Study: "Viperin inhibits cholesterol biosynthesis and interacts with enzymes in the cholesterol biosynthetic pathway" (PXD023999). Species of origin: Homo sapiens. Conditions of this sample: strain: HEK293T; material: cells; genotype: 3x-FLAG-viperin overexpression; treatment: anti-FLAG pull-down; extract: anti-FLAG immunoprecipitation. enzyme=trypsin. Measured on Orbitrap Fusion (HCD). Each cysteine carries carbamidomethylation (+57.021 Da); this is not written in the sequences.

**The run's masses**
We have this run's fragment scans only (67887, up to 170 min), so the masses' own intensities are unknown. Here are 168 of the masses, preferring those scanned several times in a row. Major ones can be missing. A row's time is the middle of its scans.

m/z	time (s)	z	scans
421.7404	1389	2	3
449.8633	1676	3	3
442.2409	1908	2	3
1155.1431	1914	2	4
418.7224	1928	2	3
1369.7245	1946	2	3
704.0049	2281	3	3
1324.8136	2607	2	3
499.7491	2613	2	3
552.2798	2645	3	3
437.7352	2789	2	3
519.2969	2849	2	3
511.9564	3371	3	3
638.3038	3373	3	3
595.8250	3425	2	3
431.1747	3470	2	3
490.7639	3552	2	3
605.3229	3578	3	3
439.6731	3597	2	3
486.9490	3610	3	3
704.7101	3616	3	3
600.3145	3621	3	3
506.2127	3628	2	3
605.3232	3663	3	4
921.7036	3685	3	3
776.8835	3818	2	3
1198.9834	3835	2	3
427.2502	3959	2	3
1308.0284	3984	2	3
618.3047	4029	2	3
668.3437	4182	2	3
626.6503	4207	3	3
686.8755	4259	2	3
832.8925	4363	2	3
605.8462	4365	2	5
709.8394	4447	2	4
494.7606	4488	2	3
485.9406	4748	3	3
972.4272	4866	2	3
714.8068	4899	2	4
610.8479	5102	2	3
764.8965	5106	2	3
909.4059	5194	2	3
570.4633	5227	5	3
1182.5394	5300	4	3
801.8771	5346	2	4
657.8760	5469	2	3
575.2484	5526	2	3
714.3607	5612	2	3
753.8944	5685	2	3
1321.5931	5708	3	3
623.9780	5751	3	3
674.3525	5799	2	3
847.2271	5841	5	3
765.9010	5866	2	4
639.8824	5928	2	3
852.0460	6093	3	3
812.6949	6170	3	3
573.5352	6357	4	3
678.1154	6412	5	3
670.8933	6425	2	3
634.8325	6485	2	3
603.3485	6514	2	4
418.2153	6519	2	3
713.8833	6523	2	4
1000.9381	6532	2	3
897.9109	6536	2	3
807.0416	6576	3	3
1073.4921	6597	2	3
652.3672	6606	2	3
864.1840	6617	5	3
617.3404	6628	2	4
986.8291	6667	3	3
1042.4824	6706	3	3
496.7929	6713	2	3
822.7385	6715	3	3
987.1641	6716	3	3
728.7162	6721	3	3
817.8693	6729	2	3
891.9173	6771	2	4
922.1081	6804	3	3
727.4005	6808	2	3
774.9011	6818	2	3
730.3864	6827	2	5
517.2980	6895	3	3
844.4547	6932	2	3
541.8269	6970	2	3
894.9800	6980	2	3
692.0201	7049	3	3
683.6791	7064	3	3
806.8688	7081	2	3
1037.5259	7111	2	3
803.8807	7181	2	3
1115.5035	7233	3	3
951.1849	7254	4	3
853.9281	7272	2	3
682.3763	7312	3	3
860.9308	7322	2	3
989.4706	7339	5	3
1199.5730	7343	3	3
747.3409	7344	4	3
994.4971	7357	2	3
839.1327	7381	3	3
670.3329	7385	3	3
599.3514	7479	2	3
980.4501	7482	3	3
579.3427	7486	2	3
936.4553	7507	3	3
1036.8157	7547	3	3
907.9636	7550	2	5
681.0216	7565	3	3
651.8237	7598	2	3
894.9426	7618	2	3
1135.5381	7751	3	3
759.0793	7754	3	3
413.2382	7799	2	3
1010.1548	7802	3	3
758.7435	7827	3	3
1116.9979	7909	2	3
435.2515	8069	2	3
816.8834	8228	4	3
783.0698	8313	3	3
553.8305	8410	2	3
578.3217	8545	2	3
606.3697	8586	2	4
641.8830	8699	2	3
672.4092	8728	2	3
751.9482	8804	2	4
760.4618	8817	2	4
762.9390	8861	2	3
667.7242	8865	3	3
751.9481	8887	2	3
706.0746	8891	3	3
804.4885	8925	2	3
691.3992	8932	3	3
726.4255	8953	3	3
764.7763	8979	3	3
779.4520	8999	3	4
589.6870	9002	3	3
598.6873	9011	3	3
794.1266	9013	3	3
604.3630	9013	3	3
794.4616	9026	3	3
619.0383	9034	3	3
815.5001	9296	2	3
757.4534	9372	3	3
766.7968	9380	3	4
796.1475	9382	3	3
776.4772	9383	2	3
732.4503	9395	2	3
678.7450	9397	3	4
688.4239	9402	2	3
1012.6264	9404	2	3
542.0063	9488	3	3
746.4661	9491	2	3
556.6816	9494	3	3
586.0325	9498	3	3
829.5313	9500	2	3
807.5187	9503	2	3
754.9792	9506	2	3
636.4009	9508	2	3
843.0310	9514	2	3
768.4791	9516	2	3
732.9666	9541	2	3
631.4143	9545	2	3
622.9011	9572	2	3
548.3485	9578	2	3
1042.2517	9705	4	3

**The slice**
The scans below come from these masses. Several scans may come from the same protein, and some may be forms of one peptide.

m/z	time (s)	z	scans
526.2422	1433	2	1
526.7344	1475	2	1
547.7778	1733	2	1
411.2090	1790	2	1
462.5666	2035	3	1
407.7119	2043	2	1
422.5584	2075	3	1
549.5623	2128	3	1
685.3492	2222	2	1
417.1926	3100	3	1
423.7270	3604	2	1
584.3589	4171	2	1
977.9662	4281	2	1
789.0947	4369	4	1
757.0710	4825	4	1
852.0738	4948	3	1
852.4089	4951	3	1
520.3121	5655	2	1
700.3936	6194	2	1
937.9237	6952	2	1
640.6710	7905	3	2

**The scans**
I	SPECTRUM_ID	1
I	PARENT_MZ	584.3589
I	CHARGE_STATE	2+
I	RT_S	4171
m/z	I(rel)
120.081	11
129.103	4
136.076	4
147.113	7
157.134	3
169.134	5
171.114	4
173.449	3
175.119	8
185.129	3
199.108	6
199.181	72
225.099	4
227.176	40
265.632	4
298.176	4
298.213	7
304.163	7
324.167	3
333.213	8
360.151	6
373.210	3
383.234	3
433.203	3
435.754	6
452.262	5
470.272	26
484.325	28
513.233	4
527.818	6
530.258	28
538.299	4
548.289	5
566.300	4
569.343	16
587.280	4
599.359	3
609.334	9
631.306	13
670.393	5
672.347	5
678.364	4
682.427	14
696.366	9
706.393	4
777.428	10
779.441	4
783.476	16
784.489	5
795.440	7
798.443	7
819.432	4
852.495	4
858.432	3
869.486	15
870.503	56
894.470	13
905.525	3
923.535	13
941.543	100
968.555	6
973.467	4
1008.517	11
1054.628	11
Annotated peaks: y1-H2O+ (129.103), y1+ (147.113), LA-CO internal (157.134), LA internal (185.129), a2+ (199.181), HS internal (225.099), b2+ (227.176), b3+ (298.213), VHS internal (324.167), y3+ (333.213), LAST internal (373.210), y7-H2O++ (383.234), y8++ (435.754), y4-H2O+ (452.262), y4+ (470.272), y10++ (527.818), y5+ (569.343), y6+ (682.427), y7+ (783.476), y8-H2O+ (852.495), y8+ (870.503), y9-H2O+ (923.535), y9+ (941.543), y10+ (1054.628)
Interpretation: LLASTLVHSVK (99%)
Source protein: Bcl-2-associated transcription factor 1 (BCLAF1, Q9NYF8)

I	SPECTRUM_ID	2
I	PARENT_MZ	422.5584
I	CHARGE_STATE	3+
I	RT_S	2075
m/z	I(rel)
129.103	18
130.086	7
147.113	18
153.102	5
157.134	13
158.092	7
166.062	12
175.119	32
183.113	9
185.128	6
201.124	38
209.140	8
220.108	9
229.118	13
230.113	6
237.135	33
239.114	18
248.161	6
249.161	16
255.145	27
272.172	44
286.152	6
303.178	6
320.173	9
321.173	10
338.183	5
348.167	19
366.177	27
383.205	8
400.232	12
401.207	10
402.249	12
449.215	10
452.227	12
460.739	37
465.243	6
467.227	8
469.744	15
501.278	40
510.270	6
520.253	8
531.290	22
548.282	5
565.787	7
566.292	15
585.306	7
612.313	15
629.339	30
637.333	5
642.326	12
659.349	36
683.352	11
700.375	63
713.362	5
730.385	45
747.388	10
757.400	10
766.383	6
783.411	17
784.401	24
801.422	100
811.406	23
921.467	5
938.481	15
Annotated peaks: y1-NH3+ (158.092), y1+ (175.119), a2+ (201.124), VH-CO internal (209.140), b2+ (229.118), QT internal (230.113), VH internal (237.135), HT internal (239.114), y2-NH3+ (255.145), y2+ (272.172), VHT-H2O internal (320.173), VHT internal (338.183), EVH-H2O internal (348.167), EVH internal (366.177), y3+ (400.232), y8-H2O++ (460.739), b4+ (465.243), EVHT internal (467.227), y8++ (469.744), y4+ (501.278), y9-H2O++ (510.270), b5-H2O+ (548.282), b5+ (566.292), y5-NH3+ (612.313), y5+ (629.339), b6+ (637.333), y6-NH3+ (683.352), y6+ (700.375), b7-H2O+ (747.388), y7-H2O+ (783.411), y7-NH3+ (784.401), y7+ (801.422), y8-NH3+ (921.467), y8+ (938.481)
Interpretation: VEVHTAQTQPR (99%)

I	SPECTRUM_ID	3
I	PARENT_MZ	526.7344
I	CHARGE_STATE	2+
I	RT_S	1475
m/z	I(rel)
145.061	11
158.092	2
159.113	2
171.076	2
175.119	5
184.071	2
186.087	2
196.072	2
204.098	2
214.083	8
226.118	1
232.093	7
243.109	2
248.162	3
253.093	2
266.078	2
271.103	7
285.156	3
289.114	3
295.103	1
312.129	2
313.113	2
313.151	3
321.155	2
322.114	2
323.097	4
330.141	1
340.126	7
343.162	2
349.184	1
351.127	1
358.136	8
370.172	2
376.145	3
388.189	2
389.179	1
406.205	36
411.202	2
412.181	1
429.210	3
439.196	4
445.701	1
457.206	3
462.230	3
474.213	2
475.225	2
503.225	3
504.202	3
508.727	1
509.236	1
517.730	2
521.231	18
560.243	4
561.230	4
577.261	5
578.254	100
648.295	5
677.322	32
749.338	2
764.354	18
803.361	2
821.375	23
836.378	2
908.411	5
Annotated peaks: b2+ (145.061), y1-NH3+ (158.092), y1+ (175.119), a3+ (204.098), b3-H2O+ (214.083), b3+ (232.093), b4-H2O+ (271.103), b4+ (289.114), y3+ (349.184), b5-H2O+ (358.136), b5+ (376.145), y4-NH3+ (389.179), y4+ (406.205), y10-H2O++ (445.701), b6-H2O+ (457.206), y11-H2O++ (474.213), y5-H2O+ (503.225), y5-NH3+ (504.202), parent-H2O++ (517.730), y5+ (521.231), y6-H2O+ (560.243), y6-NH3+ (561.230), y6+ (578.254), y7+ (677.322), y8+ (764.354), y9-H2O+ (803.361), y9+ (821.375), y10+ (908.411)
Interpretation: SGSGSVGN(deam)GSSR (99%)
Source protein: Bcl-2-associated transcription factor 1 (BCLAF1, Q9NYF8)

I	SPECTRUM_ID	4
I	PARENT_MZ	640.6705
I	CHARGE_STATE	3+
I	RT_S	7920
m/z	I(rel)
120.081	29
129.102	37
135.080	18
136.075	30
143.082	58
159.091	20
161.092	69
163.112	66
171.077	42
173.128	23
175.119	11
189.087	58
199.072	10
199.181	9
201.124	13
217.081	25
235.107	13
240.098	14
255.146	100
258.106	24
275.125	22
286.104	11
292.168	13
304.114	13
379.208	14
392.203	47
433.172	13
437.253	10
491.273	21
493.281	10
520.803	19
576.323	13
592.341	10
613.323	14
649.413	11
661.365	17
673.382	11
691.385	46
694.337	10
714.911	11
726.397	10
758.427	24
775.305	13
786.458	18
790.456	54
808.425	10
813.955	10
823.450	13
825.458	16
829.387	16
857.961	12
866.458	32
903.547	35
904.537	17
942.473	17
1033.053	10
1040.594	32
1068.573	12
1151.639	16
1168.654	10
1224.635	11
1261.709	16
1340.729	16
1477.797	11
Annotated peaks: immonium F (120.081), a2+ (161.092), b2-H2O+ (171.077), SL-CO internal (173.128), b2+ (189.087), SE-H2O internal (199.072), SL internal (201.124), SE internal (217.081), SF internal (235.107), y2+ (255.146), b3-H2O+ (258.106), HH internal (275.125), SES-H2O internal (286.104), SES internal (304.114), IQH internal (379.208), y3+ (392.203), HIVS internal (437.253), y4+ (491.273), y9++ (520.803), y10-NH3++ (576.323), y6-H2O+ (673.382), y6+ (691.385), y12++ (714.911), y13++ (758.427), y7+ (790.456), y15-NH3++ (857.961), y15++ (866.458), y8+ (903.547), y9+ (1040.594), y10-NH3+ (1151.639), y10+ (1168.654)
Interpretation: STSESFIQHIVSLVHHV (99%)
Source protein: Bcl-2-associated transcription factor 1 (BCLAF1, Q9NYF8)

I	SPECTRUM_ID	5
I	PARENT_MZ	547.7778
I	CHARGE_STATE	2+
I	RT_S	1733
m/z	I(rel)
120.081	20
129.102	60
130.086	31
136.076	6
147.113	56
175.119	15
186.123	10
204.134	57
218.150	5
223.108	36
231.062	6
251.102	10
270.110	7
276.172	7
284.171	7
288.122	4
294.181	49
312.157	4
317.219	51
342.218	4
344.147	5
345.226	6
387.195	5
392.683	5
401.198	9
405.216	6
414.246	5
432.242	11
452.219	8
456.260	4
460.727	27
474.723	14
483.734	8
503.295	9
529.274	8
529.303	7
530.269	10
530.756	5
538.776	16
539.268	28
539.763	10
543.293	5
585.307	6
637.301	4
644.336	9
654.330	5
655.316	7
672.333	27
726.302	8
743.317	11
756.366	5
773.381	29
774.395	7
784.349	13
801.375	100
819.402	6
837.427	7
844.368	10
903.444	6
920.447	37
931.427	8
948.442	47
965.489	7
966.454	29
Annotated peaks: immonium F (120.081), y1-H2O+ (129.102), y1-NH3+ (130.086), y1+ (147.113), y2-H2O+ (276.172), y2+ (294.181), b6-NH3++ (392.683), y3-H2O+ (405.216), b3+ (414.246), b7++ (474.723), y7++ (483.734), parent-H2O++ (538.776), parent-NH3++ (539.268), b4+ (543.293), a5+ (644.336), b5+ (672.333), a6+ (773.381), b6-NH3+ (784.349), b6+ (801.375), y6-H2O+ (819.402), a7+ (920.447), b7+ (948.442), y7+ (966.454)
Interpretation: KEREEEFK (99%)
Source protein: Bcl-2-associated transcription factor 1 (BCLAF1, Q9NYF8)

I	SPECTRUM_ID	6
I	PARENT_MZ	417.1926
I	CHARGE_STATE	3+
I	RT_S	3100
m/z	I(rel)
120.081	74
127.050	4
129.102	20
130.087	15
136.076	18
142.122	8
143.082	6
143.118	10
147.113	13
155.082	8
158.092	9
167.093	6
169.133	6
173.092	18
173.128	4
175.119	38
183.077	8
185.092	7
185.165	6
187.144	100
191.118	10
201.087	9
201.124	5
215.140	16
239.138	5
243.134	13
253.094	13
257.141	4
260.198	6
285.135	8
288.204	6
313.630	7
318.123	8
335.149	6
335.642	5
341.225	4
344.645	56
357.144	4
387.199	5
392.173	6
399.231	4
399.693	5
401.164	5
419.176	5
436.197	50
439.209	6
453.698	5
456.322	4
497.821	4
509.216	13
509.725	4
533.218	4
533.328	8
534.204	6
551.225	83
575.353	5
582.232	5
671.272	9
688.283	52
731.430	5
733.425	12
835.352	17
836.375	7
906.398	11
Annotated peaks: immonium F (120.081), y1-NH3+ (158.092), EA-CO internal (173.092), y1+ (175.119), EA-H2O internal (183.077), a2+ (187.144), EA internal (201.087), b2+ (215.140), LE internal (243.134), HD internal (253.094), FH-CO internal (257.141), FH internal (285.135), y2-NH3+ (318.123), y2+ (335.149), y5-H2O++ (335.642), y5++ (344.645), y3-NH3+ (419.176), y3+ (436.197), y7++ (453.698), y8-H2O++ (509.216), y4-H2O+ (533.218), y4+ (551.225), y5+ (688.283), y6+ (835.352), y7+ (906.398)
Interpretation: TLEAFHDTCR (99%)
Source protein: Mediator of RNA polymerase II transcription subunit 27 (MED27, Q6P2C8)

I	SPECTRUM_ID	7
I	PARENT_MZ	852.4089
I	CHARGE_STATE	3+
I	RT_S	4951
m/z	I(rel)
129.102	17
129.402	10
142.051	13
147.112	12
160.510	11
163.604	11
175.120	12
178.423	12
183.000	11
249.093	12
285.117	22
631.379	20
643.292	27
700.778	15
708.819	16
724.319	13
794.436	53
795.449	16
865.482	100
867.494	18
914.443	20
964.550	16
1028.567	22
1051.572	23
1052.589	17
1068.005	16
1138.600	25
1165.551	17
Annotated peaks: y1-H2O+ (129.102), y1+ (147.112), b4-H2O+ (285.117), y6+ (631.379), b13++ (643.292), b14++ (708.819), y7+ (794.436), y8+ (865.482), y9+ (964.550), y10+ (1051.572), y11+ (1138.600)
Interpretation: GGTSPAKEDANQEMSSVAYSNLAVK picked at isotope +1 (90%)
Source protein: Cbp/p300-interacting transactivator 1 (CITED1, Q99966)

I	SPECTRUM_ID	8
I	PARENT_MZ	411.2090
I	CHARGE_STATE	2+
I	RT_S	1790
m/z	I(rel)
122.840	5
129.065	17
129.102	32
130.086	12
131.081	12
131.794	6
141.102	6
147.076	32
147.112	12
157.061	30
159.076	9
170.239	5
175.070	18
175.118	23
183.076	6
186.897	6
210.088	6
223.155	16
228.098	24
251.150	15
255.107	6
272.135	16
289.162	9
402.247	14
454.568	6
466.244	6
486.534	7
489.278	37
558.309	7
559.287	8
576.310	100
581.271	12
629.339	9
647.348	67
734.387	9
Annotated peaks: SA-CO internal (131.081), a2+ (147.076), b2-H2O+ (157.061), SA internal (159.076), b2+ (175.070), y1+ (175.118), b3-H2O+ (228.098), y2-NH3+ (272.135), y2+ (289.162), y3+ (402.247), y4+ (489.278), y5-NH3+ (559.287), y5+ (576.310), y6-H2O+ (629.339), y6+ (647.348), y7+ (734.387)
Interpretation: SSASSLNR (99%)
Source protein: Eukaryotic translation initiation factor 4 gamma 3 (EIF4G3, O43432)

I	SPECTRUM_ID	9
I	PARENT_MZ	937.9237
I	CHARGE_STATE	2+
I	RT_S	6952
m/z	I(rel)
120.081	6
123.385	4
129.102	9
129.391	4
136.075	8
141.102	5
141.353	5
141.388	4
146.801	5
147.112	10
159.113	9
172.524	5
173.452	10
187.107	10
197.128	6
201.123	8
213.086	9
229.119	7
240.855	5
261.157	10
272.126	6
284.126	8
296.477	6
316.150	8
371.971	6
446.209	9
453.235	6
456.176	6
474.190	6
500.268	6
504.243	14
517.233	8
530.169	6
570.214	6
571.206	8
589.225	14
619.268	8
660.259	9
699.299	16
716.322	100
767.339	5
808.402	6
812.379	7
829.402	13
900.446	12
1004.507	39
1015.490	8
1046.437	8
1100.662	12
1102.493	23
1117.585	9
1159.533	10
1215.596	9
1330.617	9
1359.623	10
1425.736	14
Annotated peaks: immonium F (120.081), y1-H2O+ (129.102), a2+ (141.102), y1+ (147.112), LS internal (201.123), PD internal (213.086), DL internal (229.119), y2+ (261.157), b3+ (284.126), DLS internal (316.150), PDNE internal (456.176), y4+ (504.243), PDNEN internal (570.214), PDGGFD internal (589.225), y5+ (619.268), b7+ (660.259), y6-NH3+ (699.299), y6+ (716.322), y7-NH3+ (812.379), y7+ (829.402), y8+ (900.446), b11+ (1046.437), y10+ (1102.493), b12+ (1159.533), y11+ (1215.596), y12+ (1330.617)
Interpretation: APDGGFDLSDALPDNENK (99%)
Source protein: CD99 antigen (CD99, P14209)

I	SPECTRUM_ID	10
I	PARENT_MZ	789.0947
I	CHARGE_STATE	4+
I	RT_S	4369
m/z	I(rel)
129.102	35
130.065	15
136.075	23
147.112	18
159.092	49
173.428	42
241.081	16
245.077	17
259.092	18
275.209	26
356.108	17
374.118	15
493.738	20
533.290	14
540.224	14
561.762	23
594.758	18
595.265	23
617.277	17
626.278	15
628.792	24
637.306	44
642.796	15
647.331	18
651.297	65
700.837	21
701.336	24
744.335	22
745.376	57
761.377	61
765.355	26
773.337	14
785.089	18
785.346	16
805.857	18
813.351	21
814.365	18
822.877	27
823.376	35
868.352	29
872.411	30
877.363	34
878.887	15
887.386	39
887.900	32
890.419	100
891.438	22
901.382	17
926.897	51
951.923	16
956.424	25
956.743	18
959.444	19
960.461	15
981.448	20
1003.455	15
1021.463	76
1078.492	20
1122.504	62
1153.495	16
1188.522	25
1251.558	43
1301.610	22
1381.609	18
Annotated peaks: y1-H2O+ (129.102), immonium Y (136.075), y1+ (147.112), immonium W (159.092), EE-H2O internal (241.081), ED internal (245.077), EE internal (259.092), y2+ (275.209), EDE-H2O internal (356.108), EDE internal (374.118), y4+ (533.290), b4+ (540.224), y9++ (561.762), b10++ (594.758), b10++ M+1 (595.265), y10-H2O++ (617.277), y10++ (626.278), b11-NH3++ (642.796), y5+ (647.331), b11++ (651.297), b12++ (700.837), b12++ M+1 (701.336), y6+ (761.377), b13++ (765.355), b6-NH3+ (814.365), b14++ (822.877), b14++ M+1 (823.376), y14-H2O++ (868.352), y7-H2O+ (872.411), y14++ (877.363), b15-NH3++ (878.887), b15++ (887.386), y7+ (890.419), y15++ (926.897), b16++ (951.923), b7+ (959.444), y8-H2O+ (1003.455), y8+ (1021.463), y9+ (1122.504), y20-NH3++ (1153.495), b10+ (1188.522), y10+ (1251.558), b11+ (1301.610)
Interpretation: WTHDKYQGDGIVEDEEETMENNEEKK (99%)
Source protein: Bcl-2-associated transcription factor 1 (BCLAF1, Q9NYF8)

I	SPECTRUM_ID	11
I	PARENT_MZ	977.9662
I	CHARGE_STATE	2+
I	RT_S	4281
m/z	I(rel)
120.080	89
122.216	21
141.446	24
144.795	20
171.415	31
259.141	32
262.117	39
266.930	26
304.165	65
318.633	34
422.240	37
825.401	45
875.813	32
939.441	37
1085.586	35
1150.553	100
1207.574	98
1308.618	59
Annotated peaks: immonium F (120.080), b3+ (304.165), y3+ (422.240), y7+ (825.401), y8+ (939.441), y10+ (1150.553), y11+ (1207.574), y12+ (1308.618)
Interpretation: GVFAGTNTGPNNSNTTFQK (90%)
Source protein: Bcl-2-associated transcription factor 1 (BCLAF1, Q9NYF8)

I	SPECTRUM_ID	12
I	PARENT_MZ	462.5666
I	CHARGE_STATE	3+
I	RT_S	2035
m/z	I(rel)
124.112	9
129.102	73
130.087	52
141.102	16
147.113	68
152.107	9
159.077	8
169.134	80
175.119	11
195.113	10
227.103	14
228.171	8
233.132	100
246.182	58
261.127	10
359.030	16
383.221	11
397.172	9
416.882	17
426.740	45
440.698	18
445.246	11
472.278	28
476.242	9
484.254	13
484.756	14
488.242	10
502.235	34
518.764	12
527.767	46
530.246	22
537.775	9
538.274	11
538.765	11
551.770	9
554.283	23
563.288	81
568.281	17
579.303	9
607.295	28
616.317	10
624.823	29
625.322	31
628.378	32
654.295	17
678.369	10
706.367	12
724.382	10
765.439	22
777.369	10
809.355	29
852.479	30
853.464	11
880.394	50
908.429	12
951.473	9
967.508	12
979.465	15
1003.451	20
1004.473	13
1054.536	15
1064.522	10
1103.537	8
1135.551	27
Annotated peaks: y1-H2O+ (129.102), y1-NH3+ (130.087), y1+ (147.113), AS internal (159.077), PE internal (227.103), y2-H2O+ (228.171), a2+ (233.132), y2+ (246.182), b2+ (261.127), y6++ (383.221), y7++ (426.740), y4+ (472.278), y8++ (484.254), y8++ M+1 (484.756), y9-H2O++ (518.764), y9++ (527.767), y10-H2O++ (554.283), y10++ (563.288), y5+ (628.378), y6+ (765.439), y7+ (852.479), y8+ (967.508), y9+ (1054.536)
Interpretation: M(ox)IASDSHRPEVK (99%)
Source protein: Bcl-2-associated transcription factor 1 (BCLAF1, Q9NYF8)

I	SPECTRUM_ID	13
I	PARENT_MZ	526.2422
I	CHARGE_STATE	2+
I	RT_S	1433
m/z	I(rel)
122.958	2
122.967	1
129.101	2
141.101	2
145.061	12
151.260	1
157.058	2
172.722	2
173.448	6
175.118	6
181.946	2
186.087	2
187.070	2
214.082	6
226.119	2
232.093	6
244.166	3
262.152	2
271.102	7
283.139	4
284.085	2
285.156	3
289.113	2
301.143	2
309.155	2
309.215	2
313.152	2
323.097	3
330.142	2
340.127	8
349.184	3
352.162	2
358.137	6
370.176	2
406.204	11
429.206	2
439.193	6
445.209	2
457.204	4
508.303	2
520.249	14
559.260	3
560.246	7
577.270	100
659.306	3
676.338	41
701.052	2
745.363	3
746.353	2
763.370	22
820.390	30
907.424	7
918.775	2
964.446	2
Against scan 3, this peptide measures about 0.98 Da lighter. Recurring here: that scan's b2+, b3+, b4+, y1+, y3+ and y4+. Shifted by that mass: that scan's y5+ to 520.249, y6+ to 577.270, y7+ to 676.338, y8+ to 763.370, y9+ to 820.390.
Annotated peaks: b2+ (145.061), y1+ (175.118), b3-H2O+ (214.082), b3+ (232.093), y2+ (262.152), b4-H2O+ (271.102), b4+ (289.113), y3+ (349.184), b5-H2O+ (358.137), y4+ (406.204), y10-H2O++ (445.209), b6-H2O+ (457.204), y5+ (520.249), y6-H2O+ (559.260), y6-NH3+ (560.246), y6+ (577.270), y7-NH3+ (659.306), y7+ (676.338), y8-H2O+ (745.363), y8+ (763.370), y9+ (820.390), y10+ (907.424), y11+ (964.446)
Interpretation: SGSGSVGNGSSR (99%)
Source protein: Bcl-2-associated transcription factor 1 (BCLAF1, Q9NYF8)

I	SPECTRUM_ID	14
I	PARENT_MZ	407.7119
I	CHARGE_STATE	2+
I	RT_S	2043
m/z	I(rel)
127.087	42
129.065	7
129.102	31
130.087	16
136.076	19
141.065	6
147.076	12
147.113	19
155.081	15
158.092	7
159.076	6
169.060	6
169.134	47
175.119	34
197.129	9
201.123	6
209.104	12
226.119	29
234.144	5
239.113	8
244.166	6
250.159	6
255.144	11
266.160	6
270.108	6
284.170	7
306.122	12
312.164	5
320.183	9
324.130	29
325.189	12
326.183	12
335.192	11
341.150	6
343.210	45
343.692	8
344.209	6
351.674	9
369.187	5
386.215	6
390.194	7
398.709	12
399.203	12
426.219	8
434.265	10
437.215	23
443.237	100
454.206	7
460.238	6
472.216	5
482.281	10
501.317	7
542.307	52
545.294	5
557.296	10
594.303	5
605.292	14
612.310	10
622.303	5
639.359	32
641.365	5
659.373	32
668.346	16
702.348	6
Annotated peaks: y1-NH3+ (158.092), a2+ (159.076), b2-H2O+ (169.060), y1+ (175.119), y4++ (250.159), y3-NH3+ (326.183), y3+ (343.210), parent-H2O++ (398.709), parent-NH3++ (399.203), b4-H2O+ (454.206), b4+ (472.216), y4-NH3+ (482.281), b6-H2O+ (622.303), y6-NH3+ (668.346)
Interpretation: EGERPAR (90%)
Source protein: Small ribosomal subunit protein eS10 (RPS10, P46783) (or a close relative)

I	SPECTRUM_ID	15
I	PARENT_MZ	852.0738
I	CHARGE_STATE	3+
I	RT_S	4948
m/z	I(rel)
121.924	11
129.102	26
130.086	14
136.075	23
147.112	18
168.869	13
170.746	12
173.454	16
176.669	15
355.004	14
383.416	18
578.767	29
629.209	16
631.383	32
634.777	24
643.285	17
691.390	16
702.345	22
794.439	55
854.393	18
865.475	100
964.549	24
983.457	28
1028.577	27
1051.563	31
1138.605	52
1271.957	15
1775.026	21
Annotated peaks: y1-H2O+ (129.102), y1-NH3+ (130.086), immonium Y (136.075), y1+ (147.112), b12++ (578.767), y6+ (631.383), b13-NH3++ (634.777), b13++ (643.285), y7+ (794.439), y8+ (865.475), y9+ (964.549), y10+ (1051.563), y11+ (1138.605)
Interpretation: GGTSPAKEDANQEMSSVAYSNLAVK (90%)
Source protein: Cbp/p300-interacting transactivator 1 (CITED1, Q99966)

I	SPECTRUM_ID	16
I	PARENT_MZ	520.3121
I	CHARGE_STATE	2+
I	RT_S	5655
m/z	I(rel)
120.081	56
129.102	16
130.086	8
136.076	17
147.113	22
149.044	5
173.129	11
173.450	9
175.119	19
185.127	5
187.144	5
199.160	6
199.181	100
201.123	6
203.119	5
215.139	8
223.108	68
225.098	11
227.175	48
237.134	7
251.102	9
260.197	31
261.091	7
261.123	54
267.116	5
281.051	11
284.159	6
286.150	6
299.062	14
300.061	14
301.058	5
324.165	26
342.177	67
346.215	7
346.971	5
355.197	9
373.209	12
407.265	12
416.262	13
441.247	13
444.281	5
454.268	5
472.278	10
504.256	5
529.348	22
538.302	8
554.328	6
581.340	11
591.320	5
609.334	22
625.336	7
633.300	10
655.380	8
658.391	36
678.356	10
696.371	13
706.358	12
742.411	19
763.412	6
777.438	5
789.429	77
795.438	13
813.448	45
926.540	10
Compared with scan 1, the neutral mass is about 128.09 Da lighter. Shared peaks include that scan's b2+. Moved by the same mass: that scan's y4+ to 342.177 (y3+ here), y5+ to 441.247 (y4+ here), y6+ to 554.328 (y5+ here), y7+ to 655.380 (y6+ here), y8+ to 742.411 (y7+ here).
Annotated peaks: a2+ (199.181), b2+ (227.175), y3-H2O+ (324.165), y3+ (342.177), LAST internal (373.209), y4+ (441.247), y5+ (554.328), y6+ (655.380), y7+ (742.411), y8-H2O+ (795.438), y8+ (813.448), y9+ (926.540)
Interpretation: LLASTLVHSV (99%)
Source protein: Bcl-2-associated transcription factor 1 (BCLAF1, Q9NYF8)

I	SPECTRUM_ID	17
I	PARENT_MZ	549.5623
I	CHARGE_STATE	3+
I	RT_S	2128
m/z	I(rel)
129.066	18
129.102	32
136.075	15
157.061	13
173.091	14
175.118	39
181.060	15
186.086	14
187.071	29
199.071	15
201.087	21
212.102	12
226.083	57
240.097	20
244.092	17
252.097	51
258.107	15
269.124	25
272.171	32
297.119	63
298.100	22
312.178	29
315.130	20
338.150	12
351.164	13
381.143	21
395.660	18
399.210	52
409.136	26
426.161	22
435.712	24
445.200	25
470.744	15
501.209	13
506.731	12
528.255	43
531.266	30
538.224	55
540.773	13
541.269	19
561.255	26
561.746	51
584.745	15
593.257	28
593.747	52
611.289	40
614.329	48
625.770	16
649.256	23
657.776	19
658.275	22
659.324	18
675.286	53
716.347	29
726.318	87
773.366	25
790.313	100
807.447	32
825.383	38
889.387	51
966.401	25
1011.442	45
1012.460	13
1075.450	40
Annotated peaks: AE-CO internal (173.091), y1+ (175.118), NA internal (186.086), GE internal (187.071), AE internal (201.087), b2-H2O+ (226.083), EQ-H2O internal (240.097), b2+ (244.092), EQ internal (258.107), b3-H2O+ (297.119), b3-NH3+ (298.100), y2+ (312.178), b3+ (315.130), y5++ (338.150), y6++ (395.660), y3+ (399.210), b4-H2O+ (426.161), y7++ (445.200), y8-NH3++ (501.209), y4+ (528.255), y9++ (538.224), y10-H2O++ (593.257), y10-NH3++ (593.747), y5-CH4SO+ (611.289), y11-H2O++ (657.776), y11-NH3++ (658.275), y5+ (675.286), y6-CH4SO+ (726.318), y6+ (790.313), y7-CH4SO+ (825.383), y7+ (889.387), y9-CH4SO+ (1011.442), y9+ (1075.450)
Interpretation: ENAEQGEVDM(ox)ESHR (99%)
Source protein: CD99 antigen (CD99, P14209)

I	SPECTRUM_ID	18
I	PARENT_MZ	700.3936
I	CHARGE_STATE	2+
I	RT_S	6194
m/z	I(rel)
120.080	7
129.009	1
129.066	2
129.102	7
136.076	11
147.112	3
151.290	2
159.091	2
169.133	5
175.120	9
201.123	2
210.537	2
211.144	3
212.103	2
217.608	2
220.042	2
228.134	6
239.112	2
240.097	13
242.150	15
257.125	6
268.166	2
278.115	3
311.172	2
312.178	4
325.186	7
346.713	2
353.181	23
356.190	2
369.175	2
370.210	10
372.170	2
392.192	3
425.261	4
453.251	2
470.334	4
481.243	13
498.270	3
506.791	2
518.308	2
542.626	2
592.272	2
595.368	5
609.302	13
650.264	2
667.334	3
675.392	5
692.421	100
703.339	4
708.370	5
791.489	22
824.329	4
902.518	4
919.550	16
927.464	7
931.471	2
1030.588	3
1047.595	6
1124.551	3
Annotated peaks: y1+ (175.120), a2+ (212.103), QV internal (228.134), b2+ (240.097), QL internal (242.150), QQ internal (257.125), PGL internal (268.166), y2+ (312.178), a3+ (325.186), y6++ (346.713), b3+ (353.181), QLQ internal (370.210), y3+ (425.261), b4+ (481.243), QLQQ internal (498.270), PGLLH internal (518.308), b5-NH3+ (592.272), y5+ (595.368), b5+ (609.302), y6-NH3+ (675.392), y6+ (692.421), b6+ (708.370), y7+ (791.489), y8-NH3+ (902.518), y8+ (919.550), y9-NH3+ (1030.588), y9+ (1047.595)
Interpretation: (pyro)-QQLQQVPGLLHR (99%)
Source protein: Tubulin--tyrosine ligase-like protein 12 (TTLL12, Q14166)

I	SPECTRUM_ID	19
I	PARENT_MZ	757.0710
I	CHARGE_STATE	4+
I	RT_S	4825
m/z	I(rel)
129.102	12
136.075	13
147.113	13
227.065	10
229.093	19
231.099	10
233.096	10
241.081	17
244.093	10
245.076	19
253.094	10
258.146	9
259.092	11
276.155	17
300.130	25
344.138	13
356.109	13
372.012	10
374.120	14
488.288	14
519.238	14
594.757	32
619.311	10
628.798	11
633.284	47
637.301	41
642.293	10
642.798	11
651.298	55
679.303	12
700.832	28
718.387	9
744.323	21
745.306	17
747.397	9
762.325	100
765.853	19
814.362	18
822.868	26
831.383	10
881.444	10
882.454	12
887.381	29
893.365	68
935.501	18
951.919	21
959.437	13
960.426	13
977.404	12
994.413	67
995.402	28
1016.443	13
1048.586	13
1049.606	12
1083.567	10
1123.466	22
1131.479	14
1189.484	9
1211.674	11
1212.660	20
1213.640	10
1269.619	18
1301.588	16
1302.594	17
Compared with scan 10, this peptide measures about 128.09 Da lighter. The peaks in common include scan 10's b10++, b11+, b11++, b12++, b14++, b15++, b16++ and y1+. Moved by the same mass: that scan's y5+ to 519.238 (y4+ here), y6+ to 633.284 (y5+ here), y7+ to 762.325 (y6+ here), y8+ to 893.365 (y7+ here), y9+ to 994.413 (y8+ here).
Annotated peaks: y1-H2O+ (129.102), immonium Y (136.075), y1+ (147.113), ED-H2O internal (227.065), NN internal (229.093), ET internal (231.099), TM internal (233.096), EE-H2O internal (241.081), EN internal (244.093), ED internal (245.076), HD internal (253.094), y2-H2O+ (258.146), EE internal (259.092), y2+ (276.155), EDE-H2O internal (356.109), EDE internal (374.120), y4+ (519.238), b10++ (594.757), y5+ (633.284), b11-H2O++ (642.293), b11-H2O++ M+1 (642.798), b11++ (651.298), b12++ (700.832), y6-H2O+ (744.323), y6-NH3+ (745.306), y6+ (762.325), b6-NH3+ (814.362), b14++ (822.868), b6+ (831.383), b15++ (887.381), y7+ (893.365), b16++ (951.919), b7+ (959.437), y8+ (994.413), b8+ (1016.443), y9+ (1123.466), b9+ (1131.479), b11+ (1301.588), b11+ M+1 (1302.594)
Interpretation: WTHDKYQGDGIVEDEEETMENNEEK (99%)
Source protein: Bcl-2-associated transcription factor 1 (BCLAF1, Q9NYF8)

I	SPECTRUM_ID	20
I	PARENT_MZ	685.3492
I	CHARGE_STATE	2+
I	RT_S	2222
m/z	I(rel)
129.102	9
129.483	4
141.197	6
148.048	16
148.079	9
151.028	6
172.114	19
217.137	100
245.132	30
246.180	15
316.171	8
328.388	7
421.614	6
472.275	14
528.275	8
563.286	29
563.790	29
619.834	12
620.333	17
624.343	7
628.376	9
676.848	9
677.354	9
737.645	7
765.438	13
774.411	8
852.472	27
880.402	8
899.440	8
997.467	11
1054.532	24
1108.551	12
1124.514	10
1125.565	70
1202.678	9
Relative to scan 12, the neutral mass is about 15.99 Da lighter. Shared peaks include that scan's y2+, y4+, y5+, y6+, y7+, y9+ and y10++. Moved by the same mass: that scan's b2+ to 245.132.
Annotated peaks: y1-H2O+ (129.102), a2+ (217.137), b2+ (245.132), y2+ (246.180), b3+ (316.171), y4+ (472.275), y10++ (563.286), y10++ M+1 (563.790), y11++ (619.834), y11++ M+1 (620.333), y5+ (628.376), parent-NH3++ (676.848), parent-NH3++ M+1 (677.354), y6+ (765.438), y7+ (852.472), b8-H2O+ (880.402), y9+ (1054.532), y10-NH3+ (1108.551), b10+ (1124.514), y10+ (1125.565)
Interpretation: MIASDSHRPEVK (99%)
Source protein: Bcl-2-associated transcription factor 1 (BCLAF1, Q9NYF8)

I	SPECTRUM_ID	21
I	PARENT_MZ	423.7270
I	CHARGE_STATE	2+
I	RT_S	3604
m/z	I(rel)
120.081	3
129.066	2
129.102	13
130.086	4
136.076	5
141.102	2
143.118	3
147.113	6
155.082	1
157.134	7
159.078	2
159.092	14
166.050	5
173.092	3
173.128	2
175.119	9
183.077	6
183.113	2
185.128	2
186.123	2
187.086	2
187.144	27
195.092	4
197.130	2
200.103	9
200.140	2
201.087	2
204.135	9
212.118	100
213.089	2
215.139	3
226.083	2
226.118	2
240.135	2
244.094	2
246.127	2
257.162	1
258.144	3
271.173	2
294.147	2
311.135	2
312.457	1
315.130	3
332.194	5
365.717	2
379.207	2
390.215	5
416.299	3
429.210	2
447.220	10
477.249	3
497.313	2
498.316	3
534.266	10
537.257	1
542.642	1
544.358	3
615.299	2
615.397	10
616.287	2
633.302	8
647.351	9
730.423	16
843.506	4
Annotated peaks: y1-H2O+ (129.102), y1-NH3+ (130.086), y1+ (147.113), immonium W (159.092), b2-NH3+ (183.077), y2-H2O+ (186.123), b2+ (200.103), y2+ (204.135), LGS-H2O internal (240.135), LGS internal (258.144), y7-H2O++ (379.207), y3+ (390.215), y4+ (477.249), y5+ (534.266), y6+ (647.351)
Interpretation: AQLGSWGK (99%)
Source protein: Eukaryotic translation initiation factor 4 gamma 3 (EIF4G3, O43432)
Probable second peptide in the scan: LAENIDAQLKR [z=3] - y1+ (175.119), b2+ (185.128), y3+ (416.299), y4+ (544.358), y5+ (615.397), y6+ (730.423), y7+ (843.506)

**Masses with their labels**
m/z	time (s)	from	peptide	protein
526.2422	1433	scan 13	SGSGSVGNGSSR	BCLAF1
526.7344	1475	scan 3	SGSGSVGN(deam)GSSR	BCLAF1
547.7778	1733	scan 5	KEREEEFK	BCLAF1
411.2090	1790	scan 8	SSASSLNR	EIF4G3
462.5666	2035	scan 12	M(ox)IASDSHRPEVK	BCLAF1
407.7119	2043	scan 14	EGERPAR	RPS10 (or a close relative)
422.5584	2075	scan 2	VEVHTAQTQPR	-
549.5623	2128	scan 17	ENAEQGEVDM(ox)ESHR	CD99
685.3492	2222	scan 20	MIASDSHRPEVK	BCLAF1
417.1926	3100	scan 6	TLEAFHDTCR	MED27
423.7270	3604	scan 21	AQLGSWGK	EIF4G3
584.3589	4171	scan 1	LLASTLVHSVK	BCLAF1
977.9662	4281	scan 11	GVFAGTNTGPNNSNTTFQK	BCLAF1
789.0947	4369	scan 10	WTHDKYQGDGIVEDEEETMENNEEKK	BCLAF1
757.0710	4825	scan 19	WTHDKYQGDGIVEDEEETMENNEEK	BCLAF1
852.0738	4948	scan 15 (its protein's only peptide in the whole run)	GGTSPAKEDANQEMSSVAYSNLAVK	CITED1 (rests on one peptide)
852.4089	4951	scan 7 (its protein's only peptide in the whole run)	GGTSPAKEDANQEMSSVAYSNLAVK picked at isotope +1	CITED1 (rests on one peptide)
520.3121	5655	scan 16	LLASTLVHSV	BCLAF1
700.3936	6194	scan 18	(pyro)-QQLQQVPGLLHR	TTLL12
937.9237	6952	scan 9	APDGGFDLSDALPDNENK	CD99
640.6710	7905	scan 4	STSESFIQHIVSLVHHV	BCLAF1

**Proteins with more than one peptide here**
- Scans 1, 3, 4, 5, 10, 11, 12, 13, 16, 19 and 20: 9 peptides of Bcl-2-associated transcription factor 1 (BCLAF1, Q9NYF8). These scans cover residues 272-283, 537-548, 570-580, 600-616, 771-778, 810-828 and 887-912 of its 920 residues.
- Scans 8 and 21: 2 peptides of Eukaryotic translation initiation factor 4 gamma 3 (EIF4G3, O43432). These scans cover residues 1070-1077 and 1093-1100 of its 1585 residues.
- Scans 9 and 17: 2 peptides of CD99 antigen (CD99, P14209). These scans cover residues 21-38 and 157-170 of its 185 residues.